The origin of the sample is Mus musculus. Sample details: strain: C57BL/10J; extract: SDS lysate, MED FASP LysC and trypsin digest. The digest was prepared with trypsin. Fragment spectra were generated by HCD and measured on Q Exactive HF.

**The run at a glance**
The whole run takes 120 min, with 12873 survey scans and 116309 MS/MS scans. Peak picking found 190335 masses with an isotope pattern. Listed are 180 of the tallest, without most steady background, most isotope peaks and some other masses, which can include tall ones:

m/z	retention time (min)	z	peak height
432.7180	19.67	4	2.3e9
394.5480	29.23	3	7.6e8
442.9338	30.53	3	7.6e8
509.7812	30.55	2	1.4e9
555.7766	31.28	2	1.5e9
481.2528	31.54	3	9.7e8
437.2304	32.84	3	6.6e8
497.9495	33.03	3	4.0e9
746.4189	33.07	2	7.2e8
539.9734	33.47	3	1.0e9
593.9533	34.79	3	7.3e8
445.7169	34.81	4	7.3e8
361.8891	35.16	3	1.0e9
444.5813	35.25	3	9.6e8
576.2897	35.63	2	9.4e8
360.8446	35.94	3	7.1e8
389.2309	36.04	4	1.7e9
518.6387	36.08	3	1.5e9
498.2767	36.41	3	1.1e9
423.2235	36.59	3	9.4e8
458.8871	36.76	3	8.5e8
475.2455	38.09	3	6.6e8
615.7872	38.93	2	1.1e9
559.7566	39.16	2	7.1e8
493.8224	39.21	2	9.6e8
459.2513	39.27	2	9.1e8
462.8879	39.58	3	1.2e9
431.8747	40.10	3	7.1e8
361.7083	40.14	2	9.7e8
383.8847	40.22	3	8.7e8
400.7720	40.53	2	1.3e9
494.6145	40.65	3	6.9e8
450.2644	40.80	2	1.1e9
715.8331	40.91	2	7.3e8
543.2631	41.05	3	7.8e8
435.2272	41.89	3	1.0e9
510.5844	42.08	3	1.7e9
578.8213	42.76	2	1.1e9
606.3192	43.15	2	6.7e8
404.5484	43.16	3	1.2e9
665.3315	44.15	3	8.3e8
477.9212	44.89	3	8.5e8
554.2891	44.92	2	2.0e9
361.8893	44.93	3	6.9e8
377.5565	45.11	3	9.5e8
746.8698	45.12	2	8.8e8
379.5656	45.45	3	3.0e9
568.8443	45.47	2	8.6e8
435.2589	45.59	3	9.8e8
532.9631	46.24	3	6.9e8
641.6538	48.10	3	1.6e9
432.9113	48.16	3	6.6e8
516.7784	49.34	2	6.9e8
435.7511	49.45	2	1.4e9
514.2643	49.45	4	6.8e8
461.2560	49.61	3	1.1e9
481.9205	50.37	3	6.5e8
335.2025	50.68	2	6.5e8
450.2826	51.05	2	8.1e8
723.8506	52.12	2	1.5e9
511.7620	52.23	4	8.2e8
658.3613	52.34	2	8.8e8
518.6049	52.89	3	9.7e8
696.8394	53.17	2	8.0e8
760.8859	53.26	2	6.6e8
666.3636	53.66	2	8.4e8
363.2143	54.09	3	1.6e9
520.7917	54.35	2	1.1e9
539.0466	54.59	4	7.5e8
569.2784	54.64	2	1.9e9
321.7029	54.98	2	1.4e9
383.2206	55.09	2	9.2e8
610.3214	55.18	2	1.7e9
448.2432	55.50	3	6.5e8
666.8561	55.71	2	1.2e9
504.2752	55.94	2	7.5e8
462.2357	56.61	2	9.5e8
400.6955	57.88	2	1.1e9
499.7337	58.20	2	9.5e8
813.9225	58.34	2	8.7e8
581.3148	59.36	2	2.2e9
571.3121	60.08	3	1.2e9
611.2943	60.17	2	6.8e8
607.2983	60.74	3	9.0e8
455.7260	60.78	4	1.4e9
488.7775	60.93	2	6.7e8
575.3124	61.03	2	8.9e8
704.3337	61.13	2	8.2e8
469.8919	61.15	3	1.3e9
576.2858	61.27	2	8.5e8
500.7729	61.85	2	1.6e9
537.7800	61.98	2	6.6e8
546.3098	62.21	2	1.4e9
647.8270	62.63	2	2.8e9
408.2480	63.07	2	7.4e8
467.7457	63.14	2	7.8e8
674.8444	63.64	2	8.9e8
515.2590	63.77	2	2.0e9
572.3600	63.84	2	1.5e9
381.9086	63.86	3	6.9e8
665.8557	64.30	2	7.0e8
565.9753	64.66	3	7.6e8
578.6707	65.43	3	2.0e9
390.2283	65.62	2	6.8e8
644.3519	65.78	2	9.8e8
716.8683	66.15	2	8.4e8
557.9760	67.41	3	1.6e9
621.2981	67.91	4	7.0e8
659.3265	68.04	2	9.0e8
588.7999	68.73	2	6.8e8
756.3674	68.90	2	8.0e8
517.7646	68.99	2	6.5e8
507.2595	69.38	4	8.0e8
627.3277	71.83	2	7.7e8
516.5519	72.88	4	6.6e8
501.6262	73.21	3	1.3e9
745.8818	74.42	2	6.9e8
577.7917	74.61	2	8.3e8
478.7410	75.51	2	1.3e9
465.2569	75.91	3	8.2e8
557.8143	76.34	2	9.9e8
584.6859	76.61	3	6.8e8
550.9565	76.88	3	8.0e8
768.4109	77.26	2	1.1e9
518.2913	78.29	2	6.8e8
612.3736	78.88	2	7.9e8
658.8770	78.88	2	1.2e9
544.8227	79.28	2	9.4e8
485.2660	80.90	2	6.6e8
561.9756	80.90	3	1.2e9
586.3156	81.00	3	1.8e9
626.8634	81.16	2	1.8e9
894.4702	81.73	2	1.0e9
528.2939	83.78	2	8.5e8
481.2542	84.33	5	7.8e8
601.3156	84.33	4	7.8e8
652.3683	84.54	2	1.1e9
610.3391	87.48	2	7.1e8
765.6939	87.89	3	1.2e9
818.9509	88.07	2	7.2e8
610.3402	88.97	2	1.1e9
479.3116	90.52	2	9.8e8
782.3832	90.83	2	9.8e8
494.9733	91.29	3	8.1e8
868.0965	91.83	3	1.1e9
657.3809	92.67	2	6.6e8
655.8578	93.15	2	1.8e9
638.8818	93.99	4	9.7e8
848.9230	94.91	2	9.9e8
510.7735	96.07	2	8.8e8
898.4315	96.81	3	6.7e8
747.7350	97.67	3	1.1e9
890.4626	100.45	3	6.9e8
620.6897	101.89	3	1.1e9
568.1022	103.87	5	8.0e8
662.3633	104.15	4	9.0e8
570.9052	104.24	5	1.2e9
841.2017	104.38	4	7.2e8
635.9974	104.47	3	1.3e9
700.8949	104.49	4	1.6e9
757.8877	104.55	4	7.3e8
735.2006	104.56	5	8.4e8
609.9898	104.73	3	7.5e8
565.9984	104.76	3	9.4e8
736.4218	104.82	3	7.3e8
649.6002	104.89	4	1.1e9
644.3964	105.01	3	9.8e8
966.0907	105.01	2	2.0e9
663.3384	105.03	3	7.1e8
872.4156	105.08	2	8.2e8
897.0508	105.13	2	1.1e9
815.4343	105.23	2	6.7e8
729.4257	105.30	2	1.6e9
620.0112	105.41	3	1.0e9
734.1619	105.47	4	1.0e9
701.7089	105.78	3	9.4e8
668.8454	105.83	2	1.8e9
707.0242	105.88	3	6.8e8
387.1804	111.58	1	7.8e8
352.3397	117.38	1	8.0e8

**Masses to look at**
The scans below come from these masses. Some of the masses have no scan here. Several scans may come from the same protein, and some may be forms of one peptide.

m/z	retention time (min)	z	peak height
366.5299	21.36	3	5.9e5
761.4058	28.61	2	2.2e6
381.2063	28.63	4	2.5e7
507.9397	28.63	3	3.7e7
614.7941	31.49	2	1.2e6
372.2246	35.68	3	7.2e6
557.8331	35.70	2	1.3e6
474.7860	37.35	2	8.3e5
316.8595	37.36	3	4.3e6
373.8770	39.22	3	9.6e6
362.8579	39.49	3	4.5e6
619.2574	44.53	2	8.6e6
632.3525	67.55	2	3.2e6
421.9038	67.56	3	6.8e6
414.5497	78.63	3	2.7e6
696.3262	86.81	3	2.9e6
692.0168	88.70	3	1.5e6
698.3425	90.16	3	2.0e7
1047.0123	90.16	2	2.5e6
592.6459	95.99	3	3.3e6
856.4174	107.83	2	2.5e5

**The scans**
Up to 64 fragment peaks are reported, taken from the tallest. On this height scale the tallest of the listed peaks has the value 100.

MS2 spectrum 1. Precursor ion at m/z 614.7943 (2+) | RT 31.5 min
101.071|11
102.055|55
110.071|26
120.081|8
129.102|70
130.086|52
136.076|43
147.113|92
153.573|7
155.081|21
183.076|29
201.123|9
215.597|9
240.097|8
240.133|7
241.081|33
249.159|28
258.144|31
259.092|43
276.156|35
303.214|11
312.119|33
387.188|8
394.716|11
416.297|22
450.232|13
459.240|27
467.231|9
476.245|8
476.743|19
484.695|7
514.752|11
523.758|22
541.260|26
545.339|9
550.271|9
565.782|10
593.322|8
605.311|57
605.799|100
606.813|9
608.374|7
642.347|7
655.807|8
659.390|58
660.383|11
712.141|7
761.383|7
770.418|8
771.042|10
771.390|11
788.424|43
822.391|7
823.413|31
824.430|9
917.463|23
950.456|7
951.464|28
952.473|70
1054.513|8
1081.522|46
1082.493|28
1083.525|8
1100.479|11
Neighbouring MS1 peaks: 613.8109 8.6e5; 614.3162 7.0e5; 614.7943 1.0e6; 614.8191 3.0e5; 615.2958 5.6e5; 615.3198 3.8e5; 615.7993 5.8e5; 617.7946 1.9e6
Leading candidate: [-17.0265]-QAEEENELRK, 99%
Source protein: Formin-like protein 2 (Fmnl2, A2APV2)
Peaks accounted for:
101.071|11 immonium Q
102.055|55 immonium E
110.071|26 none
120.081|8 none
129.102|70 y1-H2O
130.086|52 y1-NH3
136.076|43 none
147.113|92 y1
153.573|7 none
155.081|21 a2
183.076|29 b2
201.123|9 none
215.597|9 none
240.097|8 none
240.133|7 none
241.081|33 internal EE-H2O
249.159|28 none
258.144|31 none
259.092|43 internal EE
276.156|35 none
303.214|11 y2
312.119|33 b3
387.188|8 none
394.716|11 y6++
416.297|22 y3
450.232|13 y7-H2O++
459.240|27 y7++
467.231|9 none
476.245|8 none
476.743|19 none
484.695|7 none
514.752|11 y8-H2O++
523.758|22 y8++
541.260|26 none
545.339|9 y4
550.271|9 y9-H2O++
565.782|10 none
593.322|8 none
605.311|57 none
605.799|100 none
606.813|9 none
608.374|7 none
642.347|7 none
655.807|8 none
659.390|58 y5
660.383|11 none
712.141|7 none
761.383|7 none
770.418|8 y6-H2O
771.042|10 none
771.390|11 y6-NH3
788.424|43 y6
822.391|7 none
823.413|31 none
824.430|9 none
917.463|23 y7
950.456|7 none
951.464|28 none
952.473|70 none
1054.513|8 none
1081.522|46 none
1082.493|28 none
1083.525|8 none
1100.479|11 none

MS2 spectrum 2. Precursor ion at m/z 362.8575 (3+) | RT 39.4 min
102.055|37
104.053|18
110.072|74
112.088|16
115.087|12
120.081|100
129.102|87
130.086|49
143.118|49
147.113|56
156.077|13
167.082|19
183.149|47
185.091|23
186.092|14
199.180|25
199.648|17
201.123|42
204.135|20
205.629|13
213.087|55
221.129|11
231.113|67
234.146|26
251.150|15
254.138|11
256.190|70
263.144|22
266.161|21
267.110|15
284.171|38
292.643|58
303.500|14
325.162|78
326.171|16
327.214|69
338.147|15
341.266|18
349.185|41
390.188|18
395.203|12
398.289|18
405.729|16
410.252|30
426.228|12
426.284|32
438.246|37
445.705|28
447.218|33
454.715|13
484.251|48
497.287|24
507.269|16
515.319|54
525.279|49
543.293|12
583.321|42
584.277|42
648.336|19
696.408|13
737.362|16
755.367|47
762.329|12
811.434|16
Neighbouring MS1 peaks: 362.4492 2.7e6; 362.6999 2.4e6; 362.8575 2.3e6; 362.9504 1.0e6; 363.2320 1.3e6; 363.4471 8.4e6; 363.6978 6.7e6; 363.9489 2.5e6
Leading candidate: EFLLHNEGK, 99%
Source protein: Formin-like protein 2 (Fmnl2, A2APV2)
Peaks accounted for:
102.055|37 a1
104.053|18 none
110.072|74 immonium H
112.088|16 none
115.087|12 none
120.081|100 immonium F
129.102|87 y1-H2O
130.086|49 y1-NH3
143.118|49 none
147.113|56 y1
156.077|13 none
167.082|19 none
183.149|47 none
185.091|23 none
186.092|14 none
199.180|25 none
199.648|17 none
201.123|42 none
204.135|20 y2
205.629|13 none
213.087|55 none
221.129|11 none
231.113|67 none
234.146|26 none
251.150|15 none
254.138|11 none
256.190|70 none
263.144|22 none
266.161|21 none
267.110|15 none
284.171|38 none
292.643|58 y5++
303.500|14 none
325.162|78 none
326.171|16 none
327.214|69 none
338.147|15 none
341.266|18 none
349.185|41 y6++
390.188|18 none
395.203|12 none
398.289|18 none
405.729|16 y7++
410.252|30 none
426.228|12 none
426.284|32 none
438.246|37 none
445.705|28 none
447.218|33 y4
454.715|13 none
484.251|48 none
497.287|24 none
507.269|16 none
515.319|54 none
525.279|49 none
543.293|12 none
583.321|42 none
584.277|42 y5
648.336|19 none
696.408|13 none
737.362|16 b6-NH3
755.367|47 none
762.329|12 none
811.434|16 none
Probably mixed in: EGRLSPDIVAEHK (4+, m/z 363.45): y2 = 284.17, y4 = 484.25, b5 = 543.29, y5 = 583.32, y6 = 696.41, b7 = 755.37, y7 = 811.43

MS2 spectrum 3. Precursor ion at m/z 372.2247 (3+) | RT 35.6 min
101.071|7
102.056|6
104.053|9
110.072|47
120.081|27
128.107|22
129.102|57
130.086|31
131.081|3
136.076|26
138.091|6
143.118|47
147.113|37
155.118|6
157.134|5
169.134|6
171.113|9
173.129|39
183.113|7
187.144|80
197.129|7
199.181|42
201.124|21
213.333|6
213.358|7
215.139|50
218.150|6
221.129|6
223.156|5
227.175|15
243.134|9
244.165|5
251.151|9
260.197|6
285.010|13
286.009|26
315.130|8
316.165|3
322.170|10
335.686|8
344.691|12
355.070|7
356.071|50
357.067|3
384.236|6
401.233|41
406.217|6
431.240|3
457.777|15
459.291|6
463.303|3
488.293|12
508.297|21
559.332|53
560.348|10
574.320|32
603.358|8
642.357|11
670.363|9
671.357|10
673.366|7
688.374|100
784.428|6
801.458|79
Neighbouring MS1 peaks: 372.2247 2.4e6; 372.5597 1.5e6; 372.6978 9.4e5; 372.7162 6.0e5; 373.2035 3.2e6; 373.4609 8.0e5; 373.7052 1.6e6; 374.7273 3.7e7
Leading candidate: VTLLEANRAK, 99%
Source protein: Formin-like protein 2 (Fmnl2, A2APV2) (or a close relative)
Peaks accounted for:
101.071|7 none
102.056|6 immonium E
104.053|9 none
110.072|47 none
120.081|27 none
128.107|22 none
129.102|57 y1-H2O
130.086|31 y1-NH3
131.081|3 none
136.076|26 none
138.091|6 none
143.118|47 none
147.113|37 y1
155.118|6 none
157.134|5 none
169.134|6 none
171.113|9 none
173.129|39 a2
183.113|7 b2-H2O
187.144|80 internal TL-CO
197.129|7 internal TL-H2O
199.181|42 internal LL-CO
201.124|21 b2
213.333|6 none
213.358|7 none
215.139|50 internal TL
218.150|6 y2
221.129|6 none
223.156|5 none
227.175|15 internal LL
243.134|9 internal LE
244.165|5 none
251.151|9 none
260.197|6 none
285.010|13 none
286.009|26 none
315.130|8 internal EAN
316.165|3 none
322.170|10 none
335.686|8 y6-H2O++
344.691|12 y6++
355.070|7 none
356.071|50 none
357.067|3 none
384.236|6 none
401.233|41 y7++
406.217|6 none
431.240|3 none
457.777|15 y8++
459.291|6 none
463.303|3 none
488.293|12 y4
508.297|21 y9++
559.332|53 y5
560.348|10 none
574.320|32 none
603.358|8 none
642.357|11 none
670.363|9 y6-H2O
671.357|10 none
673.366|7 none
688.374|100 y6
784.428|6 y7-NH3
801.458|79 y7

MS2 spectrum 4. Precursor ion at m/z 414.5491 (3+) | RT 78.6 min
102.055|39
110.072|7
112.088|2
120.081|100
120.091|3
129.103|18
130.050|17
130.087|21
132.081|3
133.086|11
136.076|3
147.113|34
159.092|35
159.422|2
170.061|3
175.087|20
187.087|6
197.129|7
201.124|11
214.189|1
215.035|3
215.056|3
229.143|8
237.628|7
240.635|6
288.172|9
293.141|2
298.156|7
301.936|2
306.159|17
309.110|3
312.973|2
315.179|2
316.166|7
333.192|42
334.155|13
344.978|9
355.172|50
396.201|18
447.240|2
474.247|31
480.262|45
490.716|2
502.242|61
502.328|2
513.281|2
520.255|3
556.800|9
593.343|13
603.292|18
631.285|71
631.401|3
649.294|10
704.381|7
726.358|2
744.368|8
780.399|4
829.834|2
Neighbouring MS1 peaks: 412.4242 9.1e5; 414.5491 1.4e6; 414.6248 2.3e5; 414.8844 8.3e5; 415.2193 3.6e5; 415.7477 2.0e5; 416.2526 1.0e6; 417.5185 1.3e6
Leading candidate: ESRFELFWK, 99%
Source protein: Myb-binding protein 1A (Mybbp1a, Q7TPV4)
Peaks accounted for:
102.055|39 a1
110.072|7 none
112.088|2 immonium R-NH3
120.081|100 immonium F
120.091|3 none
129.103|18 y1-H2O
130.050|17 none
130.087|21 y1-NH3
132.081|3 none
133.086|11 none
136.076|3 none
147.113|34 y1
159.092|35 immonium W
159.422|2 none
170.061|3 none
175.087|20 none
187.087|6 none
197.129|7 none
201.124|11 none
214.189|1 none
215.035|3 none
215.056|3 none
229.143|8 none
237.628|7 none
240.635|6 y3++
288.172|9 none
293.141|2 none
298.156|7 none
301.936|2 none
306.159|17 internal FW-CO
309.110|3 none
312.973|2 none
315.179|2 y2-H2O
316.166|7 y2-NH3
333.192|42 y2
334.155|13 internal FW
344.978|9 none
355.172|50 b3-H2O
396.201|18 none
447.240|2 internal LFW
474.247|31 none
480.262|45 y3
490.716|2 none
502.242|61 b4-H2O
502.328|2 none
513.281|2 y7++
520.255|3 b4
556.800|9 y8++
593.343|13 y4
603.292|18 none
631.285|71 b5-H2O
631.401|3 none
649.294|10 b5
704.381|7 y5-H2O
726.358|2 none
744.368|8 b6-H2O
780.399|4 none
829.834|2 none

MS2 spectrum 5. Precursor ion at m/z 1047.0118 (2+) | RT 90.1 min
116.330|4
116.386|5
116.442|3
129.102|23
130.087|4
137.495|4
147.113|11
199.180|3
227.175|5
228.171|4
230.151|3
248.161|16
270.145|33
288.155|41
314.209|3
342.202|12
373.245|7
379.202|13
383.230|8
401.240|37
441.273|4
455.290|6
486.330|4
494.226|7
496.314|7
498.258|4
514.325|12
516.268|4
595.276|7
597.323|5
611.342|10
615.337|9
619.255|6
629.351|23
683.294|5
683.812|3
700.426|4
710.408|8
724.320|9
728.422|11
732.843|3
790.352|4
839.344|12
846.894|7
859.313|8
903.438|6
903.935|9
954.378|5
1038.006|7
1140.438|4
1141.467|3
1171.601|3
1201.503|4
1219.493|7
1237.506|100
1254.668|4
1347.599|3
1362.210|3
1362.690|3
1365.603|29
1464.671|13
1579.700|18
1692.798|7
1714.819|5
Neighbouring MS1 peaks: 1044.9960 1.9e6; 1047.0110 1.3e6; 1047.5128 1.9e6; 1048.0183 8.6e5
Leading candidate: SSILLDVKPWDDETDMTK, 99%
Source protein: Elongation factor 1-beta (Eef1b, O70251)
Peaks accounted for:
116.330|4 none
116.386|5 none
116.442|3 none
129.102|23 y1-H2O
130.087|4 y1-NH3
137.495|4 none
147.113|11 y1
199.180|3 internal IL-CO
227.175|5 internal IL
228.171|4 internal VK
230.151|3 y2-H2O
248.161|16 y2
270.145|33 b3-H2O
288.155|41 b3
314.209|3 internal SIL
342.202|12 internal LLD
373.245|7 a4
379.202|13 y3
383.230|8 b4-H2O
401.240|37 b4
441.273|4 internal LLDV
455.290|6 internal ILLD
486.330|4 a5
494.226|7 y4
496.314|7 b5-H2O
498.258|4 none
514.325|12 b5
516.268|4 none
595.276|7 y5
597.323|5 none
611.342|10 b6-H2O
615.337|9 none
619.255|6 y10++
629.351|23 b6
683.294|5 none
683.812|3 none
700.426|4 a7
710.408|8 b7-H2O
724.320|9 y6
728.422|11 b7
732.843|3 y12++
790.352|4 y13++
839.344|12 y7
846.894|7 y14++
859.313|8 none
903.438|6 y15++
903.935|9 y15++ isotope
954.378|5 y8
1038.006|7 precursor-H2O++
1140.438|4 none
1141.467|3 none
1171.601|3 none
1201.503|4 none
1219.493|7 y10-H2O
1237.506|100 y10
1254.668|4 b11
1347.599|3 y11-H2O
1362.210|3 none
1362.690|3 none
1365.603|29 y11
1464.671|13 y12
1579.700|18 y13
1692.798|7 none
1714.819|5 b15

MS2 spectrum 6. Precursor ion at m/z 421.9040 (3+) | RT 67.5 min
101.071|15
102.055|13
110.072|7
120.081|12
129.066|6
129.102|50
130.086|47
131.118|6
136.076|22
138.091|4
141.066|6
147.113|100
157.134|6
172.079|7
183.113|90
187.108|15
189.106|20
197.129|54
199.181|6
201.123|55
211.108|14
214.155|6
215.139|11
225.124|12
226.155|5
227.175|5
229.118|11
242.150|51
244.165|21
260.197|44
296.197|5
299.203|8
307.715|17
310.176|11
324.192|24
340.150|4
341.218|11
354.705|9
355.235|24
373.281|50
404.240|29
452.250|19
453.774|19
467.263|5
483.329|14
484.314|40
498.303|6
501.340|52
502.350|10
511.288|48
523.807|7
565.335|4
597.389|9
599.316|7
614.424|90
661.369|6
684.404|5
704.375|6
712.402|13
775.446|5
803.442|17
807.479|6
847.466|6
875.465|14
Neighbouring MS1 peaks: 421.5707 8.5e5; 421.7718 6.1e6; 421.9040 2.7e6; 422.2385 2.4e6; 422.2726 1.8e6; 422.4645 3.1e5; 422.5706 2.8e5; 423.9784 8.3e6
Leading candidate: ELDVVREIYK, 99%
Source protein: Formin-like protein 2 (Fmnl2, A2APV2)
Peaks accounted for:
101.071|15 none
102.055|13 a1
110.072|7 none
120.081|12 none
129.066|6 none
129.102|50 y1-H2O
130.086|47 y1-NH3
131.118|6 none
136.076|22 immonium Y
138.091|4 none
141.066|6 none
147.113|100 y1
157.134|6 none
172.079|7 none
183.113|90 none
187.108|15 none
189.106|20 none
197.129|54 none
199.181|6 none
201.123|55 none
211.108|14 none
214.155|6 none
215.139|11 a2
225.124|12 b2-H2O
226.155|5 none
227.175|5 none
229.118|11 none
242.150|51 none
244.165|21 none
260.197|44 none
296.197|5 none
299.203|8 none
307.715|17 none
310.176|11 y2
324.192|24 none
340.150|4 b3-H2O
341.218|11 none
354.705|9 y5++
355.235|24 none
373.281|50 none
404.240|29 y6++
452.250|19 none
453.774|19 y7++
467.263|5 none
483.329|14 none
484.314|40 none
498.303|6 internal VREI
501.340|52 none
502.350|10 none
511.288|48 y8++
523.807|7 none
565.335|4 none
597.389|9 none
599.316|7 none
614.424|90 none
661.369|6 none
684.404|5 a6
704.375|6 none
712.402|13 b6
775.446|5 none
803.442|17 none
807.479|6 y6
847.466|6 none
875.465|14 none

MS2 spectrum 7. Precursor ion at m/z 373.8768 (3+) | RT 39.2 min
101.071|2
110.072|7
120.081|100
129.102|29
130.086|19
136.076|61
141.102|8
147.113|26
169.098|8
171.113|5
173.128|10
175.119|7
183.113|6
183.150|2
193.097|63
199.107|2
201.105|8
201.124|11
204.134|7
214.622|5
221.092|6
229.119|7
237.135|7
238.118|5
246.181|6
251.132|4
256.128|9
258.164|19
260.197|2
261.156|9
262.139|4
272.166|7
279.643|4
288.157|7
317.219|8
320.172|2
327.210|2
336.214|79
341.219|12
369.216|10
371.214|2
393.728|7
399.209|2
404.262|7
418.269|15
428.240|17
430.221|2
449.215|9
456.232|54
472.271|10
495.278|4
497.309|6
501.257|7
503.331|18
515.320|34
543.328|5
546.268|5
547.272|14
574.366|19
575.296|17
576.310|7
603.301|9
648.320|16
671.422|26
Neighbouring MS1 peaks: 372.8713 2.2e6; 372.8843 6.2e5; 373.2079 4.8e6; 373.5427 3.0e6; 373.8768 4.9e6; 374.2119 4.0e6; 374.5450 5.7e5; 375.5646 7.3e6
Leading candidate: GYLDPAVTRK, 99%
Source protein: Formin-like protein 2 (Fmnl2, A2APV2)
Peaks accounted for:
101.071|2 none
110.072|7 none
120.081|100 none
129.102|29 y1-H2O
130.086|19 y1-NH3
136.076|61 immonium Y
141.102|8 none
147.113|26 y1
169.098|8 none
171.113|5 none
173.128|10 none
175.119|7 none
183.113|6 none
183.150|2 none
193.097|63 a2
199.107|2 none
201.105|8 none
201.124|11 none
204.134|7 none
214.622|5 none
221.092|6 b2
229.119|7 none
237.135|7 none
238.118|5 none
246.181|6 none
251.132|4 none
256.128|9 none
258.164|19 none
260.197|2 none
261.156|9 none
262.139|4 none
272.166|7 none
279.643|4 none
288.157|7 none
317.219|8 none
320.172|2 none
327.210|2 y6-H2O++
336.214|79 y6++
341.219|12 none
369.216|10 internal PAVT
371.214|2 none
393.728|7 y7++
399.209|2 none
404.262|7 y3
418.269|15 none
428.240|17 none
430.221|2 none
449.215|9 none
456.232|54 none
472.271|10 none
495.278|4 none
497.309|6 none
501.257|7 none
503.331|18 y4
515.320|34 none
543.328|5 none
546.268|5 none
547.272|14 none
574.366|19 y5
575.296|17 none
576.310|7 none
603.301|9 none
648.320|16 none
671.422|26 y6

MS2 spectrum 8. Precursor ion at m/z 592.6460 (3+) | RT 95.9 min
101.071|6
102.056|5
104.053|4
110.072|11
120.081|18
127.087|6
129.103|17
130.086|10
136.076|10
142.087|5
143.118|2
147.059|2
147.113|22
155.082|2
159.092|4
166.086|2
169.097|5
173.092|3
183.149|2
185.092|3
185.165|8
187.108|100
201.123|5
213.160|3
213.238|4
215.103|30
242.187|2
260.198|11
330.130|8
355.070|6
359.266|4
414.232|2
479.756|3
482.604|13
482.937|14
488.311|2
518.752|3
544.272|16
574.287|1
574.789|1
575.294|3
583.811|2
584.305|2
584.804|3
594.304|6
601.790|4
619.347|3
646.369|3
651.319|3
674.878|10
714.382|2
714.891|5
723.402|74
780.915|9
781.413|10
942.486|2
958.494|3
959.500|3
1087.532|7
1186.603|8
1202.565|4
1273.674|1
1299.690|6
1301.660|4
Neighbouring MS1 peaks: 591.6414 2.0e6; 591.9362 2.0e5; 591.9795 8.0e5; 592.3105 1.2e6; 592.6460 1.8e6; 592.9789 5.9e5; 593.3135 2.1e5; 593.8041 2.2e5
Leading candidate: DVDPGFRQQLMEVLK at M+1, 99%
Source protein: Myb-binding protein 1A (Mybbp1a, Q7TPV4)
Peaks accounted for:
101.071|6 immonium Q
102.056|5 immonium E
104.053|4 immonium M
110.072|11 none
120.081|18 immonium F
127.087|6 internal PG-CO
129.103|17 y1-H2O
130.086|10 y1-NH3
136.076|10 none
142.087|5 none
143.118|2 none
147.059|2 none
147.113|22 y1
155.082|2 internal PG
159.092|4 none
166.086|2 none
169.097|5 none
173.092|3 none
183.149|2 none
185.092|3 none
185.165|8 internal VL-CO
187.108|100 a2
201.123|5 none
213.160|3 internal VL
213.238|4 none
215.103|30 b2
242.187|2 y2-H2O
260.198|11 y2
330.130|8 b3
355.070|6 none
359.266|4 y3
414.232|2 none
479.756|3 none
482.604|13 y12+++
482.937|14 y12+++ isotope
488.311|2 y4
518.752|3 none
544.272|16 none
574.287|1 none
574.789|1 none
575.294|3 none
583.811|2 none
584.305|2 none
584.804|3 none
594.304|6 none
601.790|4 none
619.347|3 y5
646.369|3 y10++
651.319|3 none
674.878|10 y11++
714.382|2 none
714.891|5 y12-NH3++
723.402|74 y12++
780.915|9 y13++
781.413|10 y13++ isotope
942.486|2 none
958.494|3 none
959.500|3 none
1087.532|7 none
1186.603|8 none
1202.565|4 none
1273.674|1 none
1299.690|6 none
1301.660|4 none

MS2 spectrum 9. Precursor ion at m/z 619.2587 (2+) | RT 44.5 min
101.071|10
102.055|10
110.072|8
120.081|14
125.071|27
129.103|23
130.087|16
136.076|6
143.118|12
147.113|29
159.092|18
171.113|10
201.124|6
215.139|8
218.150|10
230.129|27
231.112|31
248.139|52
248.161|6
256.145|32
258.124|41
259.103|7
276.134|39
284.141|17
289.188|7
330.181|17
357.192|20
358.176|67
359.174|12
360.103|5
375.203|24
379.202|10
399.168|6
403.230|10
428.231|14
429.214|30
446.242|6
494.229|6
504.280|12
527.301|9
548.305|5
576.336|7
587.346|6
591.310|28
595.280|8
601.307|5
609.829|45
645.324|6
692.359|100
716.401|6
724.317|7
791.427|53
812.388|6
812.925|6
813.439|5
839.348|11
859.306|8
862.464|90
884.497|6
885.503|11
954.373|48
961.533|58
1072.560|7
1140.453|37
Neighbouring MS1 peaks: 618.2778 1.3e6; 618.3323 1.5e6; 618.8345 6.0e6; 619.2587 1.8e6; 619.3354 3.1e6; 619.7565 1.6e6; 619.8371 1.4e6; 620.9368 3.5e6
Against scan 5, the neutral mass is about 855.51 Da lighter. The peaks in common include scan 5's y1, y2, y3, y4, y5, y6, y7 and y8. Moved by the same mass: that scan's b11 to 399.17 (b3 here), b15 to 859.31 (b7 here).
Leading candidate: PWDDETDMTK, 99%
Source protein: Elongation factor 1-beta (Eef1b, O70251)
Peaks accounted for:
101.071|10 none
102.055|10 immonium E
110.072|8 none
120.081|14 none
125.071|27 none
129.103|23 y1-H2O
130.087|16 y1-NH3
136.076|6 none
143.118|12 none
147.113|29 y1
159.092|18 immonium W
171.113|10 none
201.124|6 none
215.139|8 none
218.150|10 none
230.129|27 none
231.112|31 none
248.139|52 none
248.161|6 y2
256.145|32 a2
258.124|41 none
259.103|7 none
276.134|39 none
284.141|17 b2
289.188|7 none
330.181|17 none
357.192|20 none
358.176|67 none
359.174|12 none
360.103|5 internal DDE
375.203|24 none
379.202|10 y3
399.168|6 b3
403.230|10 none
428.231|14 none
429.214|30 none
446.242|6 none
494.229|6 y4
504.280|12 none
527.301|9 none
548.305|5 none
576.336|7 none
587.346|6 none
591.310|28 none
595.280|8 y5
601.307|5 none
609.829|45 none
645.324|6 none
692.359|100 none
716.401|6 none
724.317|7 y6
791.427|53 none
812.388|6 none
812.925|6 none
813.439|5 none
839.348|11 y7
859.306|8 b7
862.464|90 none
884.497|6 none
885.503|11 none
954.373|48 y8
961.533|58 none
1072.560|7 none
1140.453|37 y9

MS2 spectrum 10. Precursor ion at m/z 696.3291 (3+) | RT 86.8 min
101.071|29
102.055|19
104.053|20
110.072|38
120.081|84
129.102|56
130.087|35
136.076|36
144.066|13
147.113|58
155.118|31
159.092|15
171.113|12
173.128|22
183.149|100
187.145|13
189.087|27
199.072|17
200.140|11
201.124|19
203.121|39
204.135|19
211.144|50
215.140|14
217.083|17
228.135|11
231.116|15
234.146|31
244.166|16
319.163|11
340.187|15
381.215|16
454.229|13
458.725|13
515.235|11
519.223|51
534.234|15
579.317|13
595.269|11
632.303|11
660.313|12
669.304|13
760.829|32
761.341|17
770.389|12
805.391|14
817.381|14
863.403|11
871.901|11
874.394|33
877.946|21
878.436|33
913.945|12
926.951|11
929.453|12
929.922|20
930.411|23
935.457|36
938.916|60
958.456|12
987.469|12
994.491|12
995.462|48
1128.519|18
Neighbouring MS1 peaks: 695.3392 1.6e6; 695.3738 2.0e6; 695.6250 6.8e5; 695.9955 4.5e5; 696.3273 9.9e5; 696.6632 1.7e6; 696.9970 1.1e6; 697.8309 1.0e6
Leading candidate: PLENLSDEDRFMMQFSK, 99%
Source protein: Formin-like protein 2 (Fmnl2, A2APV2)
Peaks accounted for:
101.071|29 immonium Q
102.055|19 immonium E
104.053|20 immonium M
110.072|38 none
120.081|84 immonium F
129.102|56 y1-H2O
130.087|35 y1-NH3
136.076|36 none
144.066|13 none
147.113|58 y1
155.118|31 none
159.092|15 none
171.113|12 none
173.128|22 internal LS-CO
183.149|100 a2
187.145|13 none
189.087|27 none
199.072|17 none
200.140|11 internal NL-CO
201.124|19 internal LS
203.121|39 none
204.135|19 none
211.144|50 b2
215.140|14 none
217.083|17 none
228.135|11 internal NL
231.116|15 none
234.146|31 y2
244.166|16 none
319.163|11 none
340.187|15 b3
381.215|16 y3
454.229|13 b4
458.725|13 none
515.235|11 none
519.223|51 none
534.234|15 none
579.317|13 none
595.269|11 none
632.303|11 none
660.313|12 none
669.304|13 none
760.829|32 y12++
761.341|17 none
770.389|12 none
805.391|14 none
817.381|14 y13++
863.403|11 none
871.901|11 none
874.394|33 y14++
877.946|21 none
878.436|33 none
913.945|12 none
926.951|11 none
929.453|12 none
929.922|20 none
930.411|23 y15-NH3++
935.457|36 none
938.916|60 y15++
958.456|12 none
987.469|12 none
994.491|12 none
995.462|48 y16++
1128.519|18 none

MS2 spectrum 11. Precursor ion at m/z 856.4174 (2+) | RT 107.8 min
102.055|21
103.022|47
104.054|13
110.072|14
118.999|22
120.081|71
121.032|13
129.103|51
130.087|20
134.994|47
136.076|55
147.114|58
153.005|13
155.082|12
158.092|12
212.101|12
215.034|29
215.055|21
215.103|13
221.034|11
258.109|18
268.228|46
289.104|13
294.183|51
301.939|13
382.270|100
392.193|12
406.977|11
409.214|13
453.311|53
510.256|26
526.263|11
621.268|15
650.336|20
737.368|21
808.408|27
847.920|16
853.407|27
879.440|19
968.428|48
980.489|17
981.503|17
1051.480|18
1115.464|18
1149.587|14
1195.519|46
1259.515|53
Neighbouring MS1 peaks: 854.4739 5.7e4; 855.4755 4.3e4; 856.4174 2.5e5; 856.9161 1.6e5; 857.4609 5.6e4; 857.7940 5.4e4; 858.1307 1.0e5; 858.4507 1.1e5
Leading candidate: [+210.1984]-GNAGSM[+15.9949]DSQQTDFK, 90%
Source protein: Formin-like protein 2 (Fmnl2, A2APV2)
Peaks accounted for:
102.055|21 none
103.022|47 none
104.054|13 immonium M
110.072|14 none
118.999|22 none
120.081|71 immonium F
121.032|13 none
129.103|51 y1-H2O
130.087|20 y1-NH3
134.994|47 none
136.076|55 none
147.114|58 y1
153.005|13 none
155.082|12 none
158.092|12 none
212.101|12 none
215.034|29 none
215.055|21 none
215.103|13 none
221.034|11 none
258.109|18 none
268.228|46 b1
289.104|13 none
294.183|51 y2
301.939|13 none
382.270|100 b2
392.193|12 none
406.977|11 none
409.214|13 y3
453.311|53 b3
510.256|26 y4
526.263|11 none
621.268|15 y11-H2O++
650.336|20 none
737.368|21 none
808.408|27 none
847.920|16 none
853.407|27 y7
879.440|19 none
968.428|48 y8
980.489|17 none
981.503|17 none
1051.480|18 none
1115.464|18 y9
1149.587|14 none
1195.519|46 y11-CH4SO
1259.515|53 y11

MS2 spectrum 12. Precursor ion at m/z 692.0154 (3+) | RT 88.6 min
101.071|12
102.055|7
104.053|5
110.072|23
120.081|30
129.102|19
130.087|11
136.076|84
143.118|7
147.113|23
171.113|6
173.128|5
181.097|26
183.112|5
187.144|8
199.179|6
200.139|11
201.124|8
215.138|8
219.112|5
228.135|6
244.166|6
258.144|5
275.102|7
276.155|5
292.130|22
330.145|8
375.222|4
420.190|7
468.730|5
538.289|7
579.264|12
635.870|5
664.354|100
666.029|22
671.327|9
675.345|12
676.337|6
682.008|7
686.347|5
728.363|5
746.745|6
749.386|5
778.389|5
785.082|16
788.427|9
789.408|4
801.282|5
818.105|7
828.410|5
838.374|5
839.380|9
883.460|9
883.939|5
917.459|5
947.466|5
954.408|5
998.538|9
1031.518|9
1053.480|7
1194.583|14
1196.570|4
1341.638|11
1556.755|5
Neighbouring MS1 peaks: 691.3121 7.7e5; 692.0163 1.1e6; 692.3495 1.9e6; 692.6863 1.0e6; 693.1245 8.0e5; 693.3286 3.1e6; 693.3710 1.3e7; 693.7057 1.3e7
Leading candidate: YQQVTLFYNELHYVEK, 99%
Source protein: Formin-like protein 2 (Fmnl2, A2APV2)
Peaks accounted for:
101.071|12 immonium Q
102.055|7 immonium E
104.053|5 none
110.072|23 immonium H
120.081|30 immonium F
129.102|19 y1-H2O
130.087|11 y1-NH3
136.076|84 immonium Y
143.118|7 none
147.113|23 y1
171.113|6 none
173.128|5 internal VT-CO
181.097|26 none
183.112|5 internal VT-H2O
187.144|8 internal TL-CO
199.179|6 none
200.139|11 internal QV-CO
201.124|8 internal VT
215.138|8 internal TL
219.112|5 none
228.135|6 internal QV
244.166|6 none
258.144|5 y2-H2O
275.102|7 b2-NH3
276.155|5 y2
292.130|22 b2
330.145|8 none
375.222|4 y3
420.190|7 b3
468.730|5 none
538.289|7 y4
579.264|12 none
635.870|5 none
664.354|100 none
666.029|22 none
671.327|9 y10++
675.345|12 y5
676.337|6 none
682.008|7 none
686.347|5 precursor-NH3+++
728.363|5 none
746.745|6 none
749.386|5 none
778.389|5 y12++
785.082|16 none
788.427|9 y6
789.408|4 none
801.282|5 none
818.105|7 none
828.410|5 none
838.374|5 none
839.380|9 none
883.460|9 y14-NH3++
883.939|5 none
917.459|5 y7
947.466|5 y15-NH3++
954.408|5 none
998.538|9 none
1031.518|9 y8
1053.480|7 none
1194.583|14 y9
1196.570|4 none
1341.638|11 y10
1556.755|5 none

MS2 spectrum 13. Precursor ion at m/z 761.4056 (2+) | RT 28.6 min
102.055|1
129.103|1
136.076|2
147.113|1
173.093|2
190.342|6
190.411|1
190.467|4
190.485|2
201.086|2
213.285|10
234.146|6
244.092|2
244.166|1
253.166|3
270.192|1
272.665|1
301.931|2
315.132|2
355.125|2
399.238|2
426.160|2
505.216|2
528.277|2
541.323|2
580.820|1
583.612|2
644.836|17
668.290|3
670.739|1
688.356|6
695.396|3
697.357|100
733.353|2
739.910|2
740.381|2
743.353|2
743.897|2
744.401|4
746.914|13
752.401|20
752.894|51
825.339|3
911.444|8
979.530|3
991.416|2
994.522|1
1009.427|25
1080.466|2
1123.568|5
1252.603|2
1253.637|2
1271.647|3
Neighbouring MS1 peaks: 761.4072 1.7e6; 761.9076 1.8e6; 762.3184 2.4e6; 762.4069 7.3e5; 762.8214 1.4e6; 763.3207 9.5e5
Leading candidate: LREERLAQYESK, 90%
Source protein: Elongation factor 1-beta (Eef1b, O70251)
Peaks accounted for:
102.055|1 immonium E
129.103|1 y1-H2O
136.076|2 immonium Y
147.113|1 y1
173.093|2 none
190.342|6 none
190.411|1 none
190.467|4 none
190.485|2 none
201.086|2 none
213.285|10 none
234.146|6 y2
244.092|2 none
244.166|1 none
253.166|3 b2-NH3
270.192|1 b2
272.665|1 none
301.931|2 none
315.132|2 none
355.125|2 none
399.238|2 b3
426.160|2 none
505.216|2 none
528.277|2 b4
541.323|2 none
580.820|1 none
583.612|2 none
644.836|17 b10++
668.290|3 none
670.739|1 none
688.356|6 b11++
695.396|3 none
697.357|100 none
733.353|2 none
739.910|2 none
740.381|2 none
743.353|2 none
743.897|2 none
744.401|4 none
746.914|13 none
752.401|20 precursor-H2O++
752.894|51 precursor-NH3++
825.339|3 none
911.444|8 none
979.530|3 b8-NH3
991.416|2 none
994.522|1 y8
1009.427|25 none
1080.466|2 none
1123.568|5 y9
1252.603|2 y10
1253.637|2 none
1271.647|3 b10-NH3

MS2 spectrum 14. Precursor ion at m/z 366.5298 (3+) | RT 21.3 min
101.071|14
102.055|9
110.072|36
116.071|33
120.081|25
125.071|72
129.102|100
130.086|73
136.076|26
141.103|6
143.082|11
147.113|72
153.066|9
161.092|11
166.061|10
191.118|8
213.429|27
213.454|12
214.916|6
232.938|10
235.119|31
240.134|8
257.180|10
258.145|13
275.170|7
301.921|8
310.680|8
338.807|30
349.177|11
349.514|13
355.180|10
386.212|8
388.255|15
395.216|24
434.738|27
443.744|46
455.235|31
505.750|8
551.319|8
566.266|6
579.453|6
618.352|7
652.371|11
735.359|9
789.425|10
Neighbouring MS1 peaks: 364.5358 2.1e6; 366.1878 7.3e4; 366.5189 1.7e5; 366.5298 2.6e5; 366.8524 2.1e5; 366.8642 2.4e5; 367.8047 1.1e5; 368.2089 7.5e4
Leading candidate: NPPHTYIQK, 99%
Source protein: Formin-like protein 2 (Fmnl2, A2APV2) (or a close relative)
Peaks accounted for:
101.071|14 immonium Q
102.055|9 none
110.072|36 immonium H
116.071|33 none
120.081|25 none
125.071|72 none
129.102|100 y1-H2O
130.086|73 y1-NH3
136.076|26 immonium Y
141.103|6 none
143.082|11 none
147.113|72 y1
153.066|9 none
161.092|11 none
166.061|10 none
191.118|8 none
213.429|27 none
213.454|12 none
214.916|6 none
232.938|10 none
235.119|31 internal PH
240.134|8 none
257.180|10 none
258.145|13 y2-NH3
275.170|7 y2
301.921|8 none
310.680|8 none
338.807|30 none
349.177|11 none
349.514|13 none
355.180|10 none
386.212|8 y6-H2O++
388.255|15 y3
395.216|24 y6++
434.738|27 y7-H2O++
443.744|46 y7++
455.235|31 none
505.750|8 none
551.319|8 y4
566.266|6 none
579.453|6 none
618.352|7 none
652.371|11 y5
735.359|9 none
789.425|10 y6

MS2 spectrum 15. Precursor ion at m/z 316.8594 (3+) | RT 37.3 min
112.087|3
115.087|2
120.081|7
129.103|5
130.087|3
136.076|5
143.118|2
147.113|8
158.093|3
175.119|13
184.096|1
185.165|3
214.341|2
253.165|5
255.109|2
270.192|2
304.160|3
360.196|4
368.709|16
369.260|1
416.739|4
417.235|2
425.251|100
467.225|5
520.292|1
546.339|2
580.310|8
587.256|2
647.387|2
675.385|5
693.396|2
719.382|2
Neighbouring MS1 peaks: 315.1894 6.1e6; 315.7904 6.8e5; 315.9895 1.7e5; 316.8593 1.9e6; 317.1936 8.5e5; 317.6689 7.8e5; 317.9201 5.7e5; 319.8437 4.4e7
Leading candidate: VLRLYER, 98%
Source protein: Formin-like protein 2 (Fmnl2, A2APV2)
Peaks accounted for:
112.087|3 immonium R-NH3
115.087|2 none
120.081|7 none
129.103|5 none
130.087|3 none
136.076|5 immonium Y
143.118|2 none
147.113|8 none
158.093|3 y1-NH3
175.119|13 y1
184.096|1 none
185.165|3 a2
214.341|2 none
253.165|5 none
255.109|2 none
270.192|2 internal LR
304.160|3 y2
360.196|4 y5-NH3++
368.709|16 y5++
369.260|1 b3
416.739|4 y6-NH3++
417.235|2 none
425.251|100 y6++
467.225|5 y3
520.292|1 none
546.339|2 internal LRLY
580.310|8 y4
587.256|2 none
647.387|2 none
675.385|5 none
693.396|2 none
719.382|2 y5-NH3

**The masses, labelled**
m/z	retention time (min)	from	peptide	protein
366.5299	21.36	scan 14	NPPHTYIQK	Fmnl2 (or a close relative)
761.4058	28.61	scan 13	LREERLAQYESK	Eef1b
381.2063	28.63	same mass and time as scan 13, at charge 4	LREERLAQYESK	Eef1b
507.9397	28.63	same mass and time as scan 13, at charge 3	LREERLAQYESK	Eef1b
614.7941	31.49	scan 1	[-17.0265]-QAEEENELRK	Fmnl2
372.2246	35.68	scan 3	VTLLEANRAK	Fmnl2 (or a close relative)
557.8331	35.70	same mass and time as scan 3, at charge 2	VTLLEANRAK	Fmnl2 (or a close relative)
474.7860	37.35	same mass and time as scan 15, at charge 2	VLRLYER	Fmnl2
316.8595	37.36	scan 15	VLRLYER	Fmnl2
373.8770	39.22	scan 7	GYLDPAVTRK	Fmnl2
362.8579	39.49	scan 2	EFLLHNEGK	Fmnl2
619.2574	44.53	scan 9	PWDDETDMTK	Eef1b
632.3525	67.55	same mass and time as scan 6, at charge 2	ELDVVREIYK	Fmnl2
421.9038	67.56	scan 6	ELDVVREIYK	Fmnl2
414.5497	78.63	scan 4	ESRFELFWK	Mybbp1a
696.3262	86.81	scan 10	PLENLSDEDRFMMQFSK	Fmnl2
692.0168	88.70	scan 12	YQQVTLFYNELHYVEK	Fmnl2
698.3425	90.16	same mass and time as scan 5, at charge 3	SSILLDVKPWDDETDMTK	Eef1b
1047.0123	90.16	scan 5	SSILLDVKPWDDETDMTK	Eef1b
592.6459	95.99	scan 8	DVDPGFRQQLMEVLK at M+1	Mybbp1a
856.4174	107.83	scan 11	[+210.1984]-GNAGSM[+15.9949]DSQQTDFK	Fmnl2

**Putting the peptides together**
- Scans 1, 2, 3, 6, 7, 10, 11, 12, 14 and 15: 10 peptides of Formin-like protein 2 (Fmnl2, A2APV2). These scans cover residues 2-15, 74-82, 85-94, 433-442, 690-699, 747-753, 757-773, 874-889, 927-935 and 982-991 of its 1086 residues. 2 of the peptides could also come from a close relative.
- Scans 4 and 8: 2 peptides of Myb-binding protein 1A (Mybbp1a, Q7TPV4). These scans cover residues 276-284 and 750-764 of its 1344 residues.
- Scans 5, 9 and 13: 3 peptides of Elongation factor 1-beta (Eef1b, O70251). These scans cover residues 118-129 and 140-157 of its 225 residues.